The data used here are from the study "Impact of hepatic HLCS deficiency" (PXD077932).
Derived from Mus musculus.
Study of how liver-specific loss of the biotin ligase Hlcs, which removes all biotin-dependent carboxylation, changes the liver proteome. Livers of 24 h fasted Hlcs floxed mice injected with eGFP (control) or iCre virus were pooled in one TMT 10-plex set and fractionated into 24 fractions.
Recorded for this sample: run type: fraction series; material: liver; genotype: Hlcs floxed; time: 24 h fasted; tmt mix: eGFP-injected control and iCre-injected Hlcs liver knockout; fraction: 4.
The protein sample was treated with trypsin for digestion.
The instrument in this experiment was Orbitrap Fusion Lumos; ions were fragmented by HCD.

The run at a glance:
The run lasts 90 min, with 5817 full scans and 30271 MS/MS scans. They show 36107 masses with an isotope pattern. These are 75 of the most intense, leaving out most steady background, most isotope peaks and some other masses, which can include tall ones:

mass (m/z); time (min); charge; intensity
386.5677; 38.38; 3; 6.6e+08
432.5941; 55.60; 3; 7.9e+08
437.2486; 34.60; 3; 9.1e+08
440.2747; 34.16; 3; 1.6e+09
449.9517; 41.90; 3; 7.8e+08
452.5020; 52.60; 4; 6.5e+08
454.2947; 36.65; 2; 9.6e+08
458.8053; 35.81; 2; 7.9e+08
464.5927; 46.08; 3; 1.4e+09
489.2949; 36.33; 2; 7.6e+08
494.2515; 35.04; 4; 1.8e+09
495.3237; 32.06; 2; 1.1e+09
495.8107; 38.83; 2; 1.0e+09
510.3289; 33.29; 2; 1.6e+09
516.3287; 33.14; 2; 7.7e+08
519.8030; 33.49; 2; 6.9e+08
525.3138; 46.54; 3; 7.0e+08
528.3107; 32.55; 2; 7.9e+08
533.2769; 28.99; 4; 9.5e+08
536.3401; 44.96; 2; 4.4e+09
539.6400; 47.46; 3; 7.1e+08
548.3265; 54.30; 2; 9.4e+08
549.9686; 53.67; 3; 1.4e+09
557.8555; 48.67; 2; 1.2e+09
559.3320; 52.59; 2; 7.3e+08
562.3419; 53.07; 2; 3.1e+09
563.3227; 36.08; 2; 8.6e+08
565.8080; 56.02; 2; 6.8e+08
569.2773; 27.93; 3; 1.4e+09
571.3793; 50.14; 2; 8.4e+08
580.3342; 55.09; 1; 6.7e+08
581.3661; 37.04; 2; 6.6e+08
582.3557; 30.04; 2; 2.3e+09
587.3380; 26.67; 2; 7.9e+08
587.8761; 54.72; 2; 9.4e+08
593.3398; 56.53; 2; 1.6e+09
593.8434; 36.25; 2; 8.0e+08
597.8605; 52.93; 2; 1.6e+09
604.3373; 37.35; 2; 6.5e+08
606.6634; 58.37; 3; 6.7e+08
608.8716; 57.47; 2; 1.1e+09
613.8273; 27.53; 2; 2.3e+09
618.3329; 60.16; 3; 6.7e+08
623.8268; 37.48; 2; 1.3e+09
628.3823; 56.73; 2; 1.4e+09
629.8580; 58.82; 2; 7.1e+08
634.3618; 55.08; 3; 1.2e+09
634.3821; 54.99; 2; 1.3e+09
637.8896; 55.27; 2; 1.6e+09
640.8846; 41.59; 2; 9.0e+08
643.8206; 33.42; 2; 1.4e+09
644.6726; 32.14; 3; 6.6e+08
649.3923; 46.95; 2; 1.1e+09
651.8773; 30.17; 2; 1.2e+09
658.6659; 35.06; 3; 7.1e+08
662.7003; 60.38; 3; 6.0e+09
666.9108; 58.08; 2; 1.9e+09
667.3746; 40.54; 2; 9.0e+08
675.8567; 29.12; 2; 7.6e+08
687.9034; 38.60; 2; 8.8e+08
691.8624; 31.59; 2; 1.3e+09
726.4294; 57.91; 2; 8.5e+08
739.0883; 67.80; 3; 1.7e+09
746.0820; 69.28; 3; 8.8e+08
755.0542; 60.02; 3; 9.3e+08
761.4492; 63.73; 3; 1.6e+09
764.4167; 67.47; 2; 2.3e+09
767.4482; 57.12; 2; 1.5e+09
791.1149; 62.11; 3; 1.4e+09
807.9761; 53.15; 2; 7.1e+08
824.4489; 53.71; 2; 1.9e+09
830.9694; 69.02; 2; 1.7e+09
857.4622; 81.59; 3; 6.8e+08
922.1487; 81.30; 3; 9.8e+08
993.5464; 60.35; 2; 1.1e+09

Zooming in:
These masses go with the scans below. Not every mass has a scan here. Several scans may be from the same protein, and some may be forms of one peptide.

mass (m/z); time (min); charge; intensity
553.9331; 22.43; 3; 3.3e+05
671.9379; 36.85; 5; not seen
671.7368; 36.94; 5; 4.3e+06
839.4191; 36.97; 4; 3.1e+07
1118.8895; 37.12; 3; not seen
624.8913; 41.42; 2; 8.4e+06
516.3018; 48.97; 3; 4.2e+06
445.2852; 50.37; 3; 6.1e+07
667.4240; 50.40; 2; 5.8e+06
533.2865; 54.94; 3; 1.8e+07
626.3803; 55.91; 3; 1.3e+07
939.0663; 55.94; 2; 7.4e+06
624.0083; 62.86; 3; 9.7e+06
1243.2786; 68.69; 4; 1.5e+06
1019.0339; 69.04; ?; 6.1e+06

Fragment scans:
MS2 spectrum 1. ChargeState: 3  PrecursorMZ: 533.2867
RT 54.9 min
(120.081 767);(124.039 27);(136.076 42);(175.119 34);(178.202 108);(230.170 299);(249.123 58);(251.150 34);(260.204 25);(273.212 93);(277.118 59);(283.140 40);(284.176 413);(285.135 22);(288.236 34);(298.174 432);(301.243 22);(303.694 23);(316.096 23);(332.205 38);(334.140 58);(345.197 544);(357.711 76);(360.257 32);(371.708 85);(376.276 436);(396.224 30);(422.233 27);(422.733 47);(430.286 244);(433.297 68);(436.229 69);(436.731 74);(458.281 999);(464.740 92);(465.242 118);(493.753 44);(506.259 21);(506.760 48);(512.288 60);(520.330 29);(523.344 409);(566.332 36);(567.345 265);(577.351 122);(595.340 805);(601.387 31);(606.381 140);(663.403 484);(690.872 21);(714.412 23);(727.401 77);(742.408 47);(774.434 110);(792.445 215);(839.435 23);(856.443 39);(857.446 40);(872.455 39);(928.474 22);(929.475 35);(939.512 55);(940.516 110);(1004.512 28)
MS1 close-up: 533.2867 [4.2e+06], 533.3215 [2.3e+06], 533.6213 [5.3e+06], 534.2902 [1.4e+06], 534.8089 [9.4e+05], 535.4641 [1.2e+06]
Sequences that fit:
- [+229.1629]-DLHFEGM[+15.9949]FK[+229.1629]	confident
Protein: ER membrane protein complex subunit 3 (Emc3, Q99KI3)
Interpreted peaks: immonium F (120.081), tag ion (230.170), internal FE-CO (249.123), internal LH (251.150), internal FE (277.118), internal HF (285.135), b3++ (298.174), internal FEG (334.140), b1 (345.197), b4++ (371.708), y1 (376.276), a2 (430.286), b5++ (436.229), b5++ isotope (436.731), b2 (458.281), b6++ (464.740), y2 (523.344), a3 (567.345), b3 (595.340), y3-CH4SO (606.381), y4-CH4SO (663.403), a4 (714.412), y4 (727.401), b4 (742.408), y5-CH4SO (792.445), y5 (856.443), y5 isotope (857.446), b6 (928.474), y6-CH4SO (939.512)

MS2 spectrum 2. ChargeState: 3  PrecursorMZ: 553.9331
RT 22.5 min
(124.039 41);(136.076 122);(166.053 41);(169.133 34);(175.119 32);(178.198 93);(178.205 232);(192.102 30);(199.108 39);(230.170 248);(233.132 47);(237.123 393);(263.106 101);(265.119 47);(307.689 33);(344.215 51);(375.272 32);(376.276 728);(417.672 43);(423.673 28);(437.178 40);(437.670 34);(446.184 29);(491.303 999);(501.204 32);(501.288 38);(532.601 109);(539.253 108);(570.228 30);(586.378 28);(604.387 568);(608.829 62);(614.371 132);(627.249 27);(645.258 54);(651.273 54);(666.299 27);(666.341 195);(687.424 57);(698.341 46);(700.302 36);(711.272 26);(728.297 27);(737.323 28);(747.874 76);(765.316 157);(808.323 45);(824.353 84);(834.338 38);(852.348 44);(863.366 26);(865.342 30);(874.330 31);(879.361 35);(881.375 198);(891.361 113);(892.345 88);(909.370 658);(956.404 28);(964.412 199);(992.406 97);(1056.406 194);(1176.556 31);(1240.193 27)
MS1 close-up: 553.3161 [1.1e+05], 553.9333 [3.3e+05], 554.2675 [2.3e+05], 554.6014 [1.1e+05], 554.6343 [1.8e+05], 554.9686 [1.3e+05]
Sequences that fit:
- TYDRDNSGM[+15.9949]IDK[+229.1629]	confident
Protein: Programmed cell death protein 6 (Pdcd6, P12815)
Interpreted peaks: immonium Y (136.076), tag ion (230.170), a2 (237.123), b2 (265.119), y1 (376.276), b7-H2O++ (417.672), b8-H2O++ (446.184), y2 (491.303), internal DRDN (501.204), p-CH4SO+++ (532.601), y3-H2O (586.378), y3 (604.387), b5 (651.273), y10-CH4SO++ (666.341), y4-CH4SO (687.424), y10++ (698.341), a6 (737.323), b6 (765.316), a7 (824.353), b7-H2O (834.338), b7 (852.348), a8 (881.375), b8-H2O (891.361), b8-NH3 (892.345), b8 (909.370), b9-CH4SO (992.406), b9 (1056.406)

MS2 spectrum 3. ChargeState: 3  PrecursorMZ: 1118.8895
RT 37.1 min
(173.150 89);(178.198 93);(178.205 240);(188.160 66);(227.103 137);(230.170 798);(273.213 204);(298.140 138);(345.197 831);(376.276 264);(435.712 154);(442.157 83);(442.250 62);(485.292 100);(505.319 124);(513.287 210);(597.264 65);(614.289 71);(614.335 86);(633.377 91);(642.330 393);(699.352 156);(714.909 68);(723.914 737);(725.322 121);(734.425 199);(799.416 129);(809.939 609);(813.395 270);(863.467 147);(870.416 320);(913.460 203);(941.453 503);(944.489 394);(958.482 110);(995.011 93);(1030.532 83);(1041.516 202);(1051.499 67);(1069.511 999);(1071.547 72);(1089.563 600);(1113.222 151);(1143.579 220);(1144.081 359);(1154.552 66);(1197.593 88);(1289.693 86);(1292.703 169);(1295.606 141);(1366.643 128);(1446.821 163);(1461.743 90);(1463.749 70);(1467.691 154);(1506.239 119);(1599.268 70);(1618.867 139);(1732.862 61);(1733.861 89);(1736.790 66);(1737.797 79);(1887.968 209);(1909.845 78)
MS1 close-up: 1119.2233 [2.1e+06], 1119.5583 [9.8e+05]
Sequences that fit:
- [+229.1629]-DPAEGNGAQPEATPGDGDK[+229.1629]PEETQEK[+229.1629]	confident
Protein: Neutral alpha-glucosidase AB (Ganab, Q8BHN3)
Interpreted peaks: internal PE (227.103), tag ion (230.170), internal PAE (298.140), b1 (345.197), y1 (376.276), internal PGDGD (442.157), b2 (442.250), a3 (485.292), y2 (505.319), b3 (513.287), a4 (614.335), y3 (633.377), b4 (642.330), b5 (699.352), y8-H2O++ (714.909), y8++ (723.914), y4 (734.425), internal PGDGDK[+229.1629] (799.416), y10++ (809.939), b6 (813.395), y5 (863.467), b7 (870.416), a8 (913.460), b8 (941.453), y13++ (944.489), y14++ (995.011), y15++ (1030.532), a9 (1041.516), b9-H2O (1051.499), b9 (1069.511), y7-H2O (1071.547), y7 (1089.563), p-NH3+++ (1113.222), y17++ (1143.579), y17++ isotope (1144.081), b11 (1295.606), b12 (1366.643), y8 (1446.821), b13 (1467.691), y10 (1618.867), b16 (1736.790), b16 isotope (1737.797), y13 (1887.968)

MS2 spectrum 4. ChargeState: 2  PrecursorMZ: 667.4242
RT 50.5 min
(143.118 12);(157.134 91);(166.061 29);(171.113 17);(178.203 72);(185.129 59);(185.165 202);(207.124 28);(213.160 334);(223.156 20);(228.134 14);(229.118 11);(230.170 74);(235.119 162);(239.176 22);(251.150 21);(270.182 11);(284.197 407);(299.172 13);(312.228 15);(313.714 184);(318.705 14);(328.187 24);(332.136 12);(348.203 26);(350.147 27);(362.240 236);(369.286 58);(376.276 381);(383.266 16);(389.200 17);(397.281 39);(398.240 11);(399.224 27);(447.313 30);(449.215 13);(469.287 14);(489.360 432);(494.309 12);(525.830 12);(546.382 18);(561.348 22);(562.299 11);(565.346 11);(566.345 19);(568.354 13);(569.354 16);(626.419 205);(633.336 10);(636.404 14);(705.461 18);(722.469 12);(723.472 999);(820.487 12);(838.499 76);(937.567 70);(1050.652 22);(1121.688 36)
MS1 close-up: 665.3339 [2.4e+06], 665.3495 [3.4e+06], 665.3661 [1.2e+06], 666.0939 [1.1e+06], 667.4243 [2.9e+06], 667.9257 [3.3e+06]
Sequences that fit:
- LVAIVDPHIK[+229.1629]	confident
Protein: Neutral alpha-glucosidase AB (Ganab, Q8BHN3)
Interpreted peaks: internal VA-CO (143.118), internal AI-CO (157.134), internal VA (171.113), internal AI (185.129), a2 (185.165), internal PH-CO (207.124), b2 (213.160), internal HI-CO (223.156), tag ion (230.170), internal PH (235.119), internal HI (251.150), b3 (284.197), internal IVD (328.187), internal PHI (348.203), internal DPH (350.147), a4 (369.286), y1 (376.276), internal VAIV (383.266), b4 (397.281), internal AIVD (399.224), internal VDPH (449.215), y6++ (469.287), y2 (489.360), y7++ (525.830), y8++ (561.348), y3 (626.419), y4-H2O (705.461), y4 (723.472), y5-H2O (820.487), y5 (838.499), y6 (937.567), y7 (1050.652), y8 (1121.688)

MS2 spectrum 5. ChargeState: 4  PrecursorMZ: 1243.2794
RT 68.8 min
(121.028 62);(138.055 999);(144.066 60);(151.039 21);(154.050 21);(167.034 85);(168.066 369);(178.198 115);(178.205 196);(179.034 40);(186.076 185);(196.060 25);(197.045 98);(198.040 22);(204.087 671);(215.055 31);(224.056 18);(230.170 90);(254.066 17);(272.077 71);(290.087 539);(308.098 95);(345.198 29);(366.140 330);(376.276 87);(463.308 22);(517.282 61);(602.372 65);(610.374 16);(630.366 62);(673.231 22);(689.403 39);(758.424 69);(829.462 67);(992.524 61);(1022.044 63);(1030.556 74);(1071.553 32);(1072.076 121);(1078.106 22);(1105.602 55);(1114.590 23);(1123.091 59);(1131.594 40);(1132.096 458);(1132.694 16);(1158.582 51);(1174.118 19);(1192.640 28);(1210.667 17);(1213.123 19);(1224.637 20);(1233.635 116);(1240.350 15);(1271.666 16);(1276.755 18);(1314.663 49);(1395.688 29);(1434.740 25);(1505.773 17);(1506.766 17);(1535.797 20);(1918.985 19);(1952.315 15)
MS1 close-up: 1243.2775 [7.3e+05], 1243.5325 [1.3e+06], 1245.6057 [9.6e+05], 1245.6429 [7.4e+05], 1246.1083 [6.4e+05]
Sequences that fit:
- [+229.1629]-DATIQAYLSSGN[+2908.9848]FSK[+229.1629] with an M+1 precursor	fairly confident
Protein: Lysosome-associated membrane glycoprotein 1 (Lamp1, P11438)
Interpreted peaks: ox HexNAc fragment (138.055), ox HexNAc fragment (144.066), ox HexNAc-2H2O (168.066), ox HexNAc-H2O (186.076), ox HexNAc (204.087), tag ion (230.170), ox NeuGc-H2O (290.087), ox NeuGc (308.098), b1 (345.198), ox HexHexNAc (366.140), y1 (376.276), y2 (463.308), b3 (517.282), a4 (602.372), y3 (610.374), b4 (630.366), b5 (758.424), b6 (829.462), b7 (992.524), Y0++ (1030.556), b8 (1105.602), Y1++ (1132.096), b9 (1192.640), Y2++ (1233.635), Y3++ (1314.663), Y4++ (1395.688)

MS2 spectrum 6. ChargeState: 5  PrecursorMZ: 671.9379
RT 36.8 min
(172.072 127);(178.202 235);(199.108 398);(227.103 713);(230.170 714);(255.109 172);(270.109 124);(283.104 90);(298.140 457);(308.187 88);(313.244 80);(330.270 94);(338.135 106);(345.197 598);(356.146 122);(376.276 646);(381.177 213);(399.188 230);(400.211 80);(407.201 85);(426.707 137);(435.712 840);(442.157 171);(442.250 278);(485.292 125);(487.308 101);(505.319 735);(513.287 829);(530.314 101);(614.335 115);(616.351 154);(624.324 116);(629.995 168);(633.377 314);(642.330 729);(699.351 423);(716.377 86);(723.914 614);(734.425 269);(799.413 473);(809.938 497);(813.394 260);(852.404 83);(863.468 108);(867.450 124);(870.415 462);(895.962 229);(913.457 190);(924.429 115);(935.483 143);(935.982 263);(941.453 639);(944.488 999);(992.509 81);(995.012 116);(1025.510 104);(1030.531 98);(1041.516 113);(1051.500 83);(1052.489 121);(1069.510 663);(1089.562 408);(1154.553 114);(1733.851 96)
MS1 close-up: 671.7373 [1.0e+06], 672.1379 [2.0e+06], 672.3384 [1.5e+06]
Sequences that fit:
- [+229.1629]-DPAEGNGAQPEATPGDGDK[+229.1629]PEETQEK[+229.1629] with an M+1 precursor	confident
Protein: Neutral alpha-glucosidase AB (Ganab, Q8BHN3)
Interpreted peaks: internal GN (172.072), internal TP (199.108), internal PE (227.103), tag ion (230.170), internal PGD (270.109), internal PAE (298.140), y3-H2O++ (308.187), internal PEE-H2O (338.135), b1 (345.197), internal PEE (356.146), y1 (376.276), internal PEAT (399.188), internal PGDGD (442.157), b2 (442.250), a3 (485.292), y2-H2O (487.308), y2 (505.319), b3 (513.287), internal GDK[+229.1629] (530.314), a4 (614.335), y3-NH3 (616.351), b4-H2O (624.324), y13+++ (629.995), y3 (633.377), b4 (642.330), b5 (699.351), y8++ (723.914), y4 (734.425), internal PGDGDK[+229.1629] (799.413), y10++ (809.938), b6 (813.394), b7-H2O (852.404), y5 (863.468), y11++ (867.450), b7 (870.415), y12++ (895.962), a8 (913.457), b8-NH3 (924.429), y13-H2O++ (935.483), y13-NH3++ (935.982), b8 (941.453), y13++ (944.488), y6 (992.509), y14++ (995.012), y15++ (1030.531), a9 (1041.516), b9-H2O (1051.500), b9-NH3 (1052.489), b9 (1069.510), y7 (1089.562)

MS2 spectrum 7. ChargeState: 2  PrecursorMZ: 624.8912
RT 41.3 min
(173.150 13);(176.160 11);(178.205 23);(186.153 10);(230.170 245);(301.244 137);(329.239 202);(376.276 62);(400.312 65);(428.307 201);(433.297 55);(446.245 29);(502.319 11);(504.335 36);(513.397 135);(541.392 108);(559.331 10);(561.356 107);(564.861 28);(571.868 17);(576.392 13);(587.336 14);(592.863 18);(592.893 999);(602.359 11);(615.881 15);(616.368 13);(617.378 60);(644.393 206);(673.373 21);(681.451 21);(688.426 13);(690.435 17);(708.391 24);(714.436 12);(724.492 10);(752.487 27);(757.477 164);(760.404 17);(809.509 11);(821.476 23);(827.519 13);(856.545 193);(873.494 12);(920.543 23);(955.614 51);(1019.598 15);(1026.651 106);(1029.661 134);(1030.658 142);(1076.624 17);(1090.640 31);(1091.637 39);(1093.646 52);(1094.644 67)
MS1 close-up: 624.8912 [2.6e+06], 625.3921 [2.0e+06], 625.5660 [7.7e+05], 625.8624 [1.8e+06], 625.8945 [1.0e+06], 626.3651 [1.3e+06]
Sequences that fit:
- [+229.1629]-VVIM[+15.9949]GAGK[+229.1629]	confident
Protein: Neutral alpha-glucosidase AB (Ganab, Q8BHN3)
Interpreted peaks: tag ion (230.170), a1 (301.244), b1 (329.239), y1 (376.276), a2 (400.312), b2 (428.307), y2 (433.297), y3 (504.335), a3 (513.397), b3 (541.392), y4 (561.356), p-CH4SO++ (592.893), p-H2O++ (615.881), y5-CH4SO (644.393), b5-CH4SO (681.451), b4 (688.426), y5 (708.391), b6-CH4SO (752.487), y6-CH4SO (757.477), b7-CH4SO (809.509), y6 (821.476), y7-CH4SO (856.545), y7 (920.543)

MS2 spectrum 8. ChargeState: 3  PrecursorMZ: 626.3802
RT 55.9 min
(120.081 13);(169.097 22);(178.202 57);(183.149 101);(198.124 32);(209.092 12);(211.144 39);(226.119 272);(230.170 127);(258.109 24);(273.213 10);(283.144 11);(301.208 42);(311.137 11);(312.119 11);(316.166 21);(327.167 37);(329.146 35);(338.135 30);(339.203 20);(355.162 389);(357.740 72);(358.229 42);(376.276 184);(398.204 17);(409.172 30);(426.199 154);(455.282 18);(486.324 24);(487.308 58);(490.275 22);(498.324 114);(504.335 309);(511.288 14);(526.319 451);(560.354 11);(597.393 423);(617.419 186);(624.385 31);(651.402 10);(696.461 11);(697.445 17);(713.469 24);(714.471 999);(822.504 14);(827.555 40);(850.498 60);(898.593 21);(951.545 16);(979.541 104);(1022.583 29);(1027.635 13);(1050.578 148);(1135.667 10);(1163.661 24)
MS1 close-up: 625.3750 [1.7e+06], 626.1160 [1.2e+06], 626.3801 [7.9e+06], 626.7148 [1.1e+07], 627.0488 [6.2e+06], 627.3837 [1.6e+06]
Sequences that fit:
- [+229.1629]-AGPAVPQEAIPLQK[+229.1629]	confident
Protein: Extracellular matrix protein 1 (Ecm1, Q61508)
Interpreted peaks: internal PA (169.097), internal IP-CO (183.149), internal PQ-CO (198.124), internal IP (211.144), internal PQ (226.119), tag ion (230.170), internal QE (258.109), a1 (273.213), b1 (301.208), internal QEA-H2O (311.137), internal QEA (329.146), internal PLQ (339.203), internal PQE (355.162), y4++ (357.740), b2 (358.229), y1 (376.276), internal PQEA (426.199), b3 (455.282), y2-H2O (486.324), y2-NH3 (487.308), a4 (498.324), y2 (504.335), b4 (526.319), y3 (617.419), y4-H2O (696.461), y4-NH3 (697.445), y4 (714.471), a7 (822.504), y5 (827.555), b7 (850.498), y6 (898.593), a8 (951.545), b8 (979.541), a9 (1022.583), y7 (1027.635), b9 (1050.578), a10 (1135.667), b10 (1163.661)

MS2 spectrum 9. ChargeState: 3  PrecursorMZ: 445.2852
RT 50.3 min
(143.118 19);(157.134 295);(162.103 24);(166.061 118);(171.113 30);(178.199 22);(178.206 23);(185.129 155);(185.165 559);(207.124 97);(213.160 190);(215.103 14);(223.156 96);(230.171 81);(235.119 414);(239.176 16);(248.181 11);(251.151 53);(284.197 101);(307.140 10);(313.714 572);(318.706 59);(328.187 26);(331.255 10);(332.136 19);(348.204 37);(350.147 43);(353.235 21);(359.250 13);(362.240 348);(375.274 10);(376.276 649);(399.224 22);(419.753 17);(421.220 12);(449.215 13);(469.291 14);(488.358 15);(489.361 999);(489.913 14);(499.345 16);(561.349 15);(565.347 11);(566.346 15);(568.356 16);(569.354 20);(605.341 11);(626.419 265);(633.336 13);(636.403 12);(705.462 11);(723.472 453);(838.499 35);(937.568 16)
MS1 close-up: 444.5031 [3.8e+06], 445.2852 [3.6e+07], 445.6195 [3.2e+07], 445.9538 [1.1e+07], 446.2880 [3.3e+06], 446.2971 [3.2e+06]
The same neutral mass as scan 4, in a different charge state and at about the same time. Recurring here: scan 4's y1, y2, y3, y4, y5, y6, y6++ and y8++.
Sequences that fit:
- LVAIVDPHIK[+229.1629]	confident
Protein: Neutral alpha-glucosidase AB (Ganab, Q8BHN3)
Interpreted peaks: internal VA-CO (143.118), internal AI-CO (157.134), internal VA (171.113), internal AI (185.129), a2 (185.165), internal PH-CO (207.124), b2 (213.160), internal VD (215.103), internal HI-CO (223.156), tag ion (230.171), internal PH (235.119), internal HI (251.151), b3 (284.197), y3++ (313.714), internal IVD (328.187), internal PHI (348.204), internal DPH (350.147), y1-NH3 (359.250), y4++ (362.240), y1 (376.276), internal AIVD (399.224), y5++ (419.753), internal VDPH (449.215), y6++ (469.291), y2 (489.361), y8++ (561.349), y3 (626.419), y4-H2O (705.462), y4 (723.472), y5 (838.499), y6 (937.568)

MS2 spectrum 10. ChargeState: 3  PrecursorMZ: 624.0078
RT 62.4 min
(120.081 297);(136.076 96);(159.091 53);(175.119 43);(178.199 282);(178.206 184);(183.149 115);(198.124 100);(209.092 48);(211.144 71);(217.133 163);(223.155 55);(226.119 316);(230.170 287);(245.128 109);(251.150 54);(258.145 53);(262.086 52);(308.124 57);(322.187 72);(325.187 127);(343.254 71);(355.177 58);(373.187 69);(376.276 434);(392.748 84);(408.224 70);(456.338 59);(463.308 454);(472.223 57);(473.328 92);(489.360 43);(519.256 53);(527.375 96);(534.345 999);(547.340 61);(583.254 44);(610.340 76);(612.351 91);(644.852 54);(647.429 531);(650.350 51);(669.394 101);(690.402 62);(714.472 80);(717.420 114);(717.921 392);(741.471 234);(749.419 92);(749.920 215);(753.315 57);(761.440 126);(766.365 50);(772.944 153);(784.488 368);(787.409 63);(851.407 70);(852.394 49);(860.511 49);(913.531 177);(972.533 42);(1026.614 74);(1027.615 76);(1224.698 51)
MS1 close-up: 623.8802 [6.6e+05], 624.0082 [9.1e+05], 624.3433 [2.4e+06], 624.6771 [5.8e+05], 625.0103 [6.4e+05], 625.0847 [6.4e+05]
Sequences that fit:
- FPQPLNM[+15.9949]LEHLASK[+229.1629]	fairly confident
Protein: Neutral alpha-glucosidase AB (Ganab, Q8BHN3)
Interpreted peaks: immonium F (120.081), internal PL-CO (183.149), internal PQ-CO (198.124), internal PL (211.144), a2 (217.133), y2-H2O++ (223.155), internal PQ (226.119), tag ion (230.170), b2 (245.128), internal HL (251.150), internal NM[+15.9949] (262.086), internal HLA (322.187), internal PLN (325.187), b3-H2O (355.177), b3 (373.187), y1 (376.276), y5++ (392.748), y2 (463.308), internal PLNM[+15.9949] (472.223), y3 (534.345), y4 (647.429), y11-CH4SO++ (717.420), y11++ (749.419), y5 (784.488), y6 (913.531), y7 (1026.614), y7 isotope (1027.615)

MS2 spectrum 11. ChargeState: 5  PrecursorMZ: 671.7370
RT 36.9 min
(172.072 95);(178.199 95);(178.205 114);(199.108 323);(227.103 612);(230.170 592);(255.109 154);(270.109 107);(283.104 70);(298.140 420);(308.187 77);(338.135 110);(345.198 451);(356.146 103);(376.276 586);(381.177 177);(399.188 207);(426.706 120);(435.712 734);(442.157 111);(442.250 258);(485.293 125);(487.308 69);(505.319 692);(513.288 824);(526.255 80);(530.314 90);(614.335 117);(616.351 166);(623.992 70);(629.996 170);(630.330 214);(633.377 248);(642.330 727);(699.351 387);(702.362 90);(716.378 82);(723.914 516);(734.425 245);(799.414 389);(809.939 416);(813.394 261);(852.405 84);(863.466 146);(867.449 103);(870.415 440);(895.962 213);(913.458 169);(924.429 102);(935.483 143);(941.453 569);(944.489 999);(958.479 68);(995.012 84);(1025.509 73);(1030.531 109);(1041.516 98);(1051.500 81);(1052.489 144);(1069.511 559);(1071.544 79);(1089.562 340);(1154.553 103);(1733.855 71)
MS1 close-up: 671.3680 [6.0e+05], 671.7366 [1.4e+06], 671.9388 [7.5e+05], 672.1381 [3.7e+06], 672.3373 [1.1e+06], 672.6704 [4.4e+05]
The same neutral mass as scan 3, in a different charge state and at about the same time. The peaks in common include scan 3's y4, y5, y7, y8++, y10++, y13++, y14++ and y15++.
Sequences that fit:
- [+229.1629]-DPAEGNGAQPEATPGDGDK[+229.1629]PEETQEK[+229.1629]	confident
Protein: Neutral alpha-glucosidase AB (Ganab, Q8BHN3)
Interpreted peaks: internal GN (172.072), internal TP (199.108), internal PE (227.103), tag ion (230.170), internal PGD (270.109), internal PAE (298.140), y3-H2O++ (308.187), internal PEE-H2O (338.135), b1 (345.198), internal PEE (356.146), y1 (376.276), internal PEAT (399.188), internal PGDGD (442.157), b2 (442.250), a3 (485.293), y2-H2O (487.308), y2 (505.319), b3 (513.288), internal GDK[+229.1629] (530.314), a4 (614.335), y3-NH3 (616.351), y13+++ (629.996), y13+++ isotope (630.330), y3 (633.377), b4 (642.330), b5 (699.351), y8++ (723.914), y4 (734.425), internal PGDGDK[+229.1629] (799.414), y10++ (809.939), b6 (813.394), b7-H2O (852.405), y5 (863.466), y11++ (867.449), b7 (870.415), y12++ (895.962), a8 (913.458), b8-NH3 (924.429), y13-H2O++ (935.483), b8 (941.453), y13++ (944.489), y14++ (995.012), y15++ (1030.531), a9 (1041.516), b9-H2O (1051.500), b9-NH3 (1052.489), b9 (1069.511), y7-H2O (1071.544), y7 (1089.562)

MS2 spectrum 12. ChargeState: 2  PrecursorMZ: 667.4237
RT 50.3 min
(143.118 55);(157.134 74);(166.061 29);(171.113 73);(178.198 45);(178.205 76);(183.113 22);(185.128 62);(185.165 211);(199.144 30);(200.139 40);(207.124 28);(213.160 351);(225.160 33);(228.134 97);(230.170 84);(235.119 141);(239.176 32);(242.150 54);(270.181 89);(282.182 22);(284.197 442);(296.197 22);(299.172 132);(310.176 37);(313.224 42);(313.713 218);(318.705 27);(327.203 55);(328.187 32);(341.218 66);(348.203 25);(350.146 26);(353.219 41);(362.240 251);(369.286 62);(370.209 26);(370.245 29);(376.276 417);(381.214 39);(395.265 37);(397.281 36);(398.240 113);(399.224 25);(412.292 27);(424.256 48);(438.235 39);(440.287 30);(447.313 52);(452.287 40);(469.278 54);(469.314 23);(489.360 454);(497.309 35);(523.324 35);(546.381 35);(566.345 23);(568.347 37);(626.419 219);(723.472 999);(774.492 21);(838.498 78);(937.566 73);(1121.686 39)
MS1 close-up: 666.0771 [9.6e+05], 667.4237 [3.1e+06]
The same neutral mass as scan 9, in a different charge state and at about the same time. Recurring here: that scan's b2, b3, y1, y2, y3, y4, y5 and y6.
Sequences that fit:
- LVAIVDPHIK[+229.1629]	confident
Protein: Neutral alpha-glucosidase AB (Ganab, Q8BHN3)
Interpreted peaks: internal VA-CO (143.118), internal AI-CO (157.134), internal VA (171.113), internal AI (185.128), a2 (185.165), internal PH-CO (207.124), b2 (213.160), tag ion (230.170), internal PH (235.119), b3 (284.197), internal IVD (328.187), internal PHI (348.203), internal DPH (350.146), a4 (369.286), y1 (376.276), b4 (397.281), internal AIVD (399.224), y2 (489.360), y3 (626.419), y4 (723.472), y5 (838.498), y6 (937.566), y8 (1121.686)

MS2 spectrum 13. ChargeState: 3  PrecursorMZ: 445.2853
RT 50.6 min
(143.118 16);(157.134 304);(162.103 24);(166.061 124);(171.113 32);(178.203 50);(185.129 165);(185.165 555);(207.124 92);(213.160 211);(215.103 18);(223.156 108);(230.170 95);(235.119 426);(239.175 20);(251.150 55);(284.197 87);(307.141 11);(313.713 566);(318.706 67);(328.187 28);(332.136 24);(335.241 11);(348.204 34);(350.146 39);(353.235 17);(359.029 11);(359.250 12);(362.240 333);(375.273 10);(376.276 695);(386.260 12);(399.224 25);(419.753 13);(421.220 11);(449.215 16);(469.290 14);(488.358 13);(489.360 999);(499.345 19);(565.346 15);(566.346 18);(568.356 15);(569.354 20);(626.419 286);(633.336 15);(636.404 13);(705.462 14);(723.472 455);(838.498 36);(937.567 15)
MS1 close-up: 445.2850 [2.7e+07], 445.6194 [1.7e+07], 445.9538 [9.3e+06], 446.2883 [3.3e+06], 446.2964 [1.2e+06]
The same neutral mass as scan 4, at another charge and at about the same time. The peaks in common include that scan's b3, y1, y2, y3, y4, y5, y6 and y6++.
Sequences that fit:
- LVAIVDPHIK[+229.1629]	confident
Protein: Neutral alpha-glucosidase AB (Ganab, Q8BHN3)
Interpreted peaks: internal VA-CO (143.118), internal AI-CO (157.134), internal VA (171.113), internal AI (185.129), a2 (185.165), internal PH-CO (207.124), b2 (213.160), internal VD (215.103), internal HI-CO (223.156), tag ion (230.170), internal PH (235.119), internal HI (251.150), b3 (284.197), y3++ (313.713), internal IVD (328.187), internal PHI (348.204), internal DPH (350.146), y1-NH3 (359.250), y4++ (362.240), y1 (376.276), internal AIVD (399.224), y5++ (419.753), internal VDPH (449.215), y6++ (469.290), y2 (489.360), y3 (626.419), y4-H2O (705.462), y4 (723.472), y5 (838.498), y6 (937.567)

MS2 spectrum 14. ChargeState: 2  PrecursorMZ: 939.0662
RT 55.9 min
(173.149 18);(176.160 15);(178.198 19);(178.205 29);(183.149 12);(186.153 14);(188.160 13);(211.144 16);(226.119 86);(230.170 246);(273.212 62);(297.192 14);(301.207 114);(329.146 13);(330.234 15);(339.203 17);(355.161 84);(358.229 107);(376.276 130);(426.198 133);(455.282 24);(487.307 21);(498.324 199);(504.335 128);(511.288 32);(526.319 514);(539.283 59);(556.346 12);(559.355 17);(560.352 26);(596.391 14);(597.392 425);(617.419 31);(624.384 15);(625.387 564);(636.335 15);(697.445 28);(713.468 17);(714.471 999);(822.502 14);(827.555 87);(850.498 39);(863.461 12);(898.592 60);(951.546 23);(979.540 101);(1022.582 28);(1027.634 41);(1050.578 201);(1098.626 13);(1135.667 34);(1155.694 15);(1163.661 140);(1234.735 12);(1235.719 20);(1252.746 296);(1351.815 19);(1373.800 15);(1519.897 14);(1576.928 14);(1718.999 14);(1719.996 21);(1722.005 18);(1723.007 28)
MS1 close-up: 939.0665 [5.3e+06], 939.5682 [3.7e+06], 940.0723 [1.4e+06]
The same neutral mass as scan 8, at another charge and at about the same time. Recurring here: that scan's b10, y1, y2, y3, y4, y5, y6 and y7.
Sequences that fit:
- [+229.1629]-AGPAVPQEAIPLQK[+229.1629]	confident
Protein: Extracellular matrix protein 1 (Ecm1, Q61508)
Interpreted peaks: internal IP-CO (183.149), internal IP (211.144), internal PQ (226.119), tag ion (230.170), a1 (273.212), b1 (301.207), internal QEA (329.146), a2 (330.234), internal PLQ (339.203), internal PQE (355.161), b2 (358.229), y1 (376.276), internal PQEA (426.198), b3 (455.282), y2-NH3 (487.307), a4 (498.324), y2 (504.335), b4 (526.319), internal PQEAI (539.283), a5 (597.392), y3 (617.419), b5 (625.387), internal PQEAIP (636.335), y4-NH3 (697.445), y4 (714.471), a7 (822.502), y5 (827.555), b7 (850.498), y6 (898.592), a8 (951.546), b8 (979.540), a9 (1022.582), y7 (1027.634), b9 (1050.578), a10 (1135.667), y8 (1155.694), b10 (1163.661), y9-H2O (1234.735), y9-NH3 (1235.719), y9 (1252.746), y10 (1351.815), b12 (1373.800), y12 (1519.897), y13 (1576.928)

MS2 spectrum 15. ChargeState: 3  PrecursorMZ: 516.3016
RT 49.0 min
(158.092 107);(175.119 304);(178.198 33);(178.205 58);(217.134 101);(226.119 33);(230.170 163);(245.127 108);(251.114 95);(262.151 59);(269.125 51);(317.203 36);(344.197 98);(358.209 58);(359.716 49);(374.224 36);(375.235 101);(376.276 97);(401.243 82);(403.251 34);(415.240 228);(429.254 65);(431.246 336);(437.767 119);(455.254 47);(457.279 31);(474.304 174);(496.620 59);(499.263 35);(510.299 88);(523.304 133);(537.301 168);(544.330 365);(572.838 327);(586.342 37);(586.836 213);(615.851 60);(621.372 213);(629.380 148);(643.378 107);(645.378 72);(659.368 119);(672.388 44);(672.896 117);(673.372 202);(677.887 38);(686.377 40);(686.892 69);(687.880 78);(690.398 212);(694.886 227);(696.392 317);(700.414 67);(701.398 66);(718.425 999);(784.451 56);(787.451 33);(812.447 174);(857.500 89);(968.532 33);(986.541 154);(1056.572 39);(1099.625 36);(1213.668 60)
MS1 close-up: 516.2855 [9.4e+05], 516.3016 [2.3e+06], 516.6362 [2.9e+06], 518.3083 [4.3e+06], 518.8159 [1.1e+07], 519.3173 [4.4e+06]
Sequences that fit:
- [+229.1629]-SGGIERPFVLSR	confident
Protein: Neutral alpha-glucosidase AB (Ganab, Q8BHN3)
Interpreted peaks: y1-NH3 (158.092), y1 (175.119), tag ion (230.170), y2-NH3 (245.127), y2 (262.151), b1 (317.203), internal PFV (344.197), y3-NH3 (358.209), y6++ (359.716), b2 (374.224), y3 (375.235), a3 (403.251), b6++ (415.240), y7-NH3++ (429.254), b3 (431.246), y7++ (437.767), b7-NH3++ (455.254), y4-NH3 (457.279), y4 (474.304), p-H2O+++ (510.299), b8++ (537.301), b4 (544.330), b9++ (586.836), y11++ (615.851), y5 (621.372), b10++ (643.378), a5 (645.378), b5 (673.372), b11-H2O++ (677.887), b11++ (686.892), y6-H2O (700.414), y6-NH3 (701.398), y6 (718.425), b6-NH3 (812.447), y7-NH3 (857.500), y8-NH3 (986.541), b8-NH3 (1056.572), y9-NH3 (1099.625), y11-NH3 (1213.668)

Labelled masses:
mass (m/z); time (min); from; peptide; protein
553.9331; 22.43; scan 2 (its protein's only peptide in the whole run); TYDRDNSGM[+15.9949]IDK[+229.1629]; Pdcd6 (rests on one peptide)
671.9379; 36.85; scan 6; [+229.1629]-DPAEGNGAQPEATPGDGDK[+229.1629]PEETQEK[+229.1629] with an M+1 precursor; Ganab
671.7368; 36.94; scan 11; [+229.1629]-DPAEGNGAQPEATPGDGDK[+229.1629]PEETQEK[+229.1629]; Ganab
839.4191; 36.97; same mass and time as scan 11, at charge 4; [+229.1629]-DPAEGNGAQPEATPGDGDK[+229.1629]PEETQEK[+229.1629]; Ganab
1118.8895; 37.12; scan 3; [+229.1629]-DPAEGNGAQPEATPGDGDK[+229.1629]PEETQEK[+229.1629]; Ganab
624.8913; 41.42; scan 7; [+229.1629]-VVIM[+15.9949]GAGK[+229.1629]; Ganab
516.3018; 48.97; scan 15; [+229.1629]-SGGIERPFVLSR; Ganab
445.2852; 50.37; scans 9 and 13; LVAIVDPHIK[+229.1629]; Ganab
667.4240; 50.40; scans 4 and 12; LVAIVDPHIK[+229.1629]; Ganab
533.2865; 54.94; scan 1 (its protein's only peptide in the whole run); [+229.1629]-DLHFEGM[+15.9949]FK[+229.1629]; Emc3 (rests on one peptide)
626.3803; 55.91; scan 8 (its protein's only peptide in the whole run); [+229.1629]-AGPAVPQEAIPLQK[+229.1629]; Ecm1 (rests on one peptide)
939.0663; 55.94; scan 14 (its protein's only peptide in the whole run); [+229.1629]-AGPAVPQEAIPLQK[+229.1629]; Ecm1 (rests on one peptide)
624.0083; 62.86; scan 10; FPQPLNM[+15.9949]LEHLASK[+229.1629]; Ganab
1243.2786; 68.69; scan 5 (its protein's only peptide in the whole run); [+229.1629]-DATIQAYLSSGN[+2908.9848]FSK[+229.1629] with an M+1 precursor; Lamp1 (rests on one peptide)
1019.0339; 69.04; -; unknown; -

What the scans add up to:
- Scans 3, 4, 6, 7, 9, 10, 11, 12, 13 and 15: 5 peptides of Neutral alpha-glucosidase AB (Ganab, Q8BHN3). These scans cover residues 192-217, 446-459, 463-472, 591-602 and 892-899 of its 944 residues.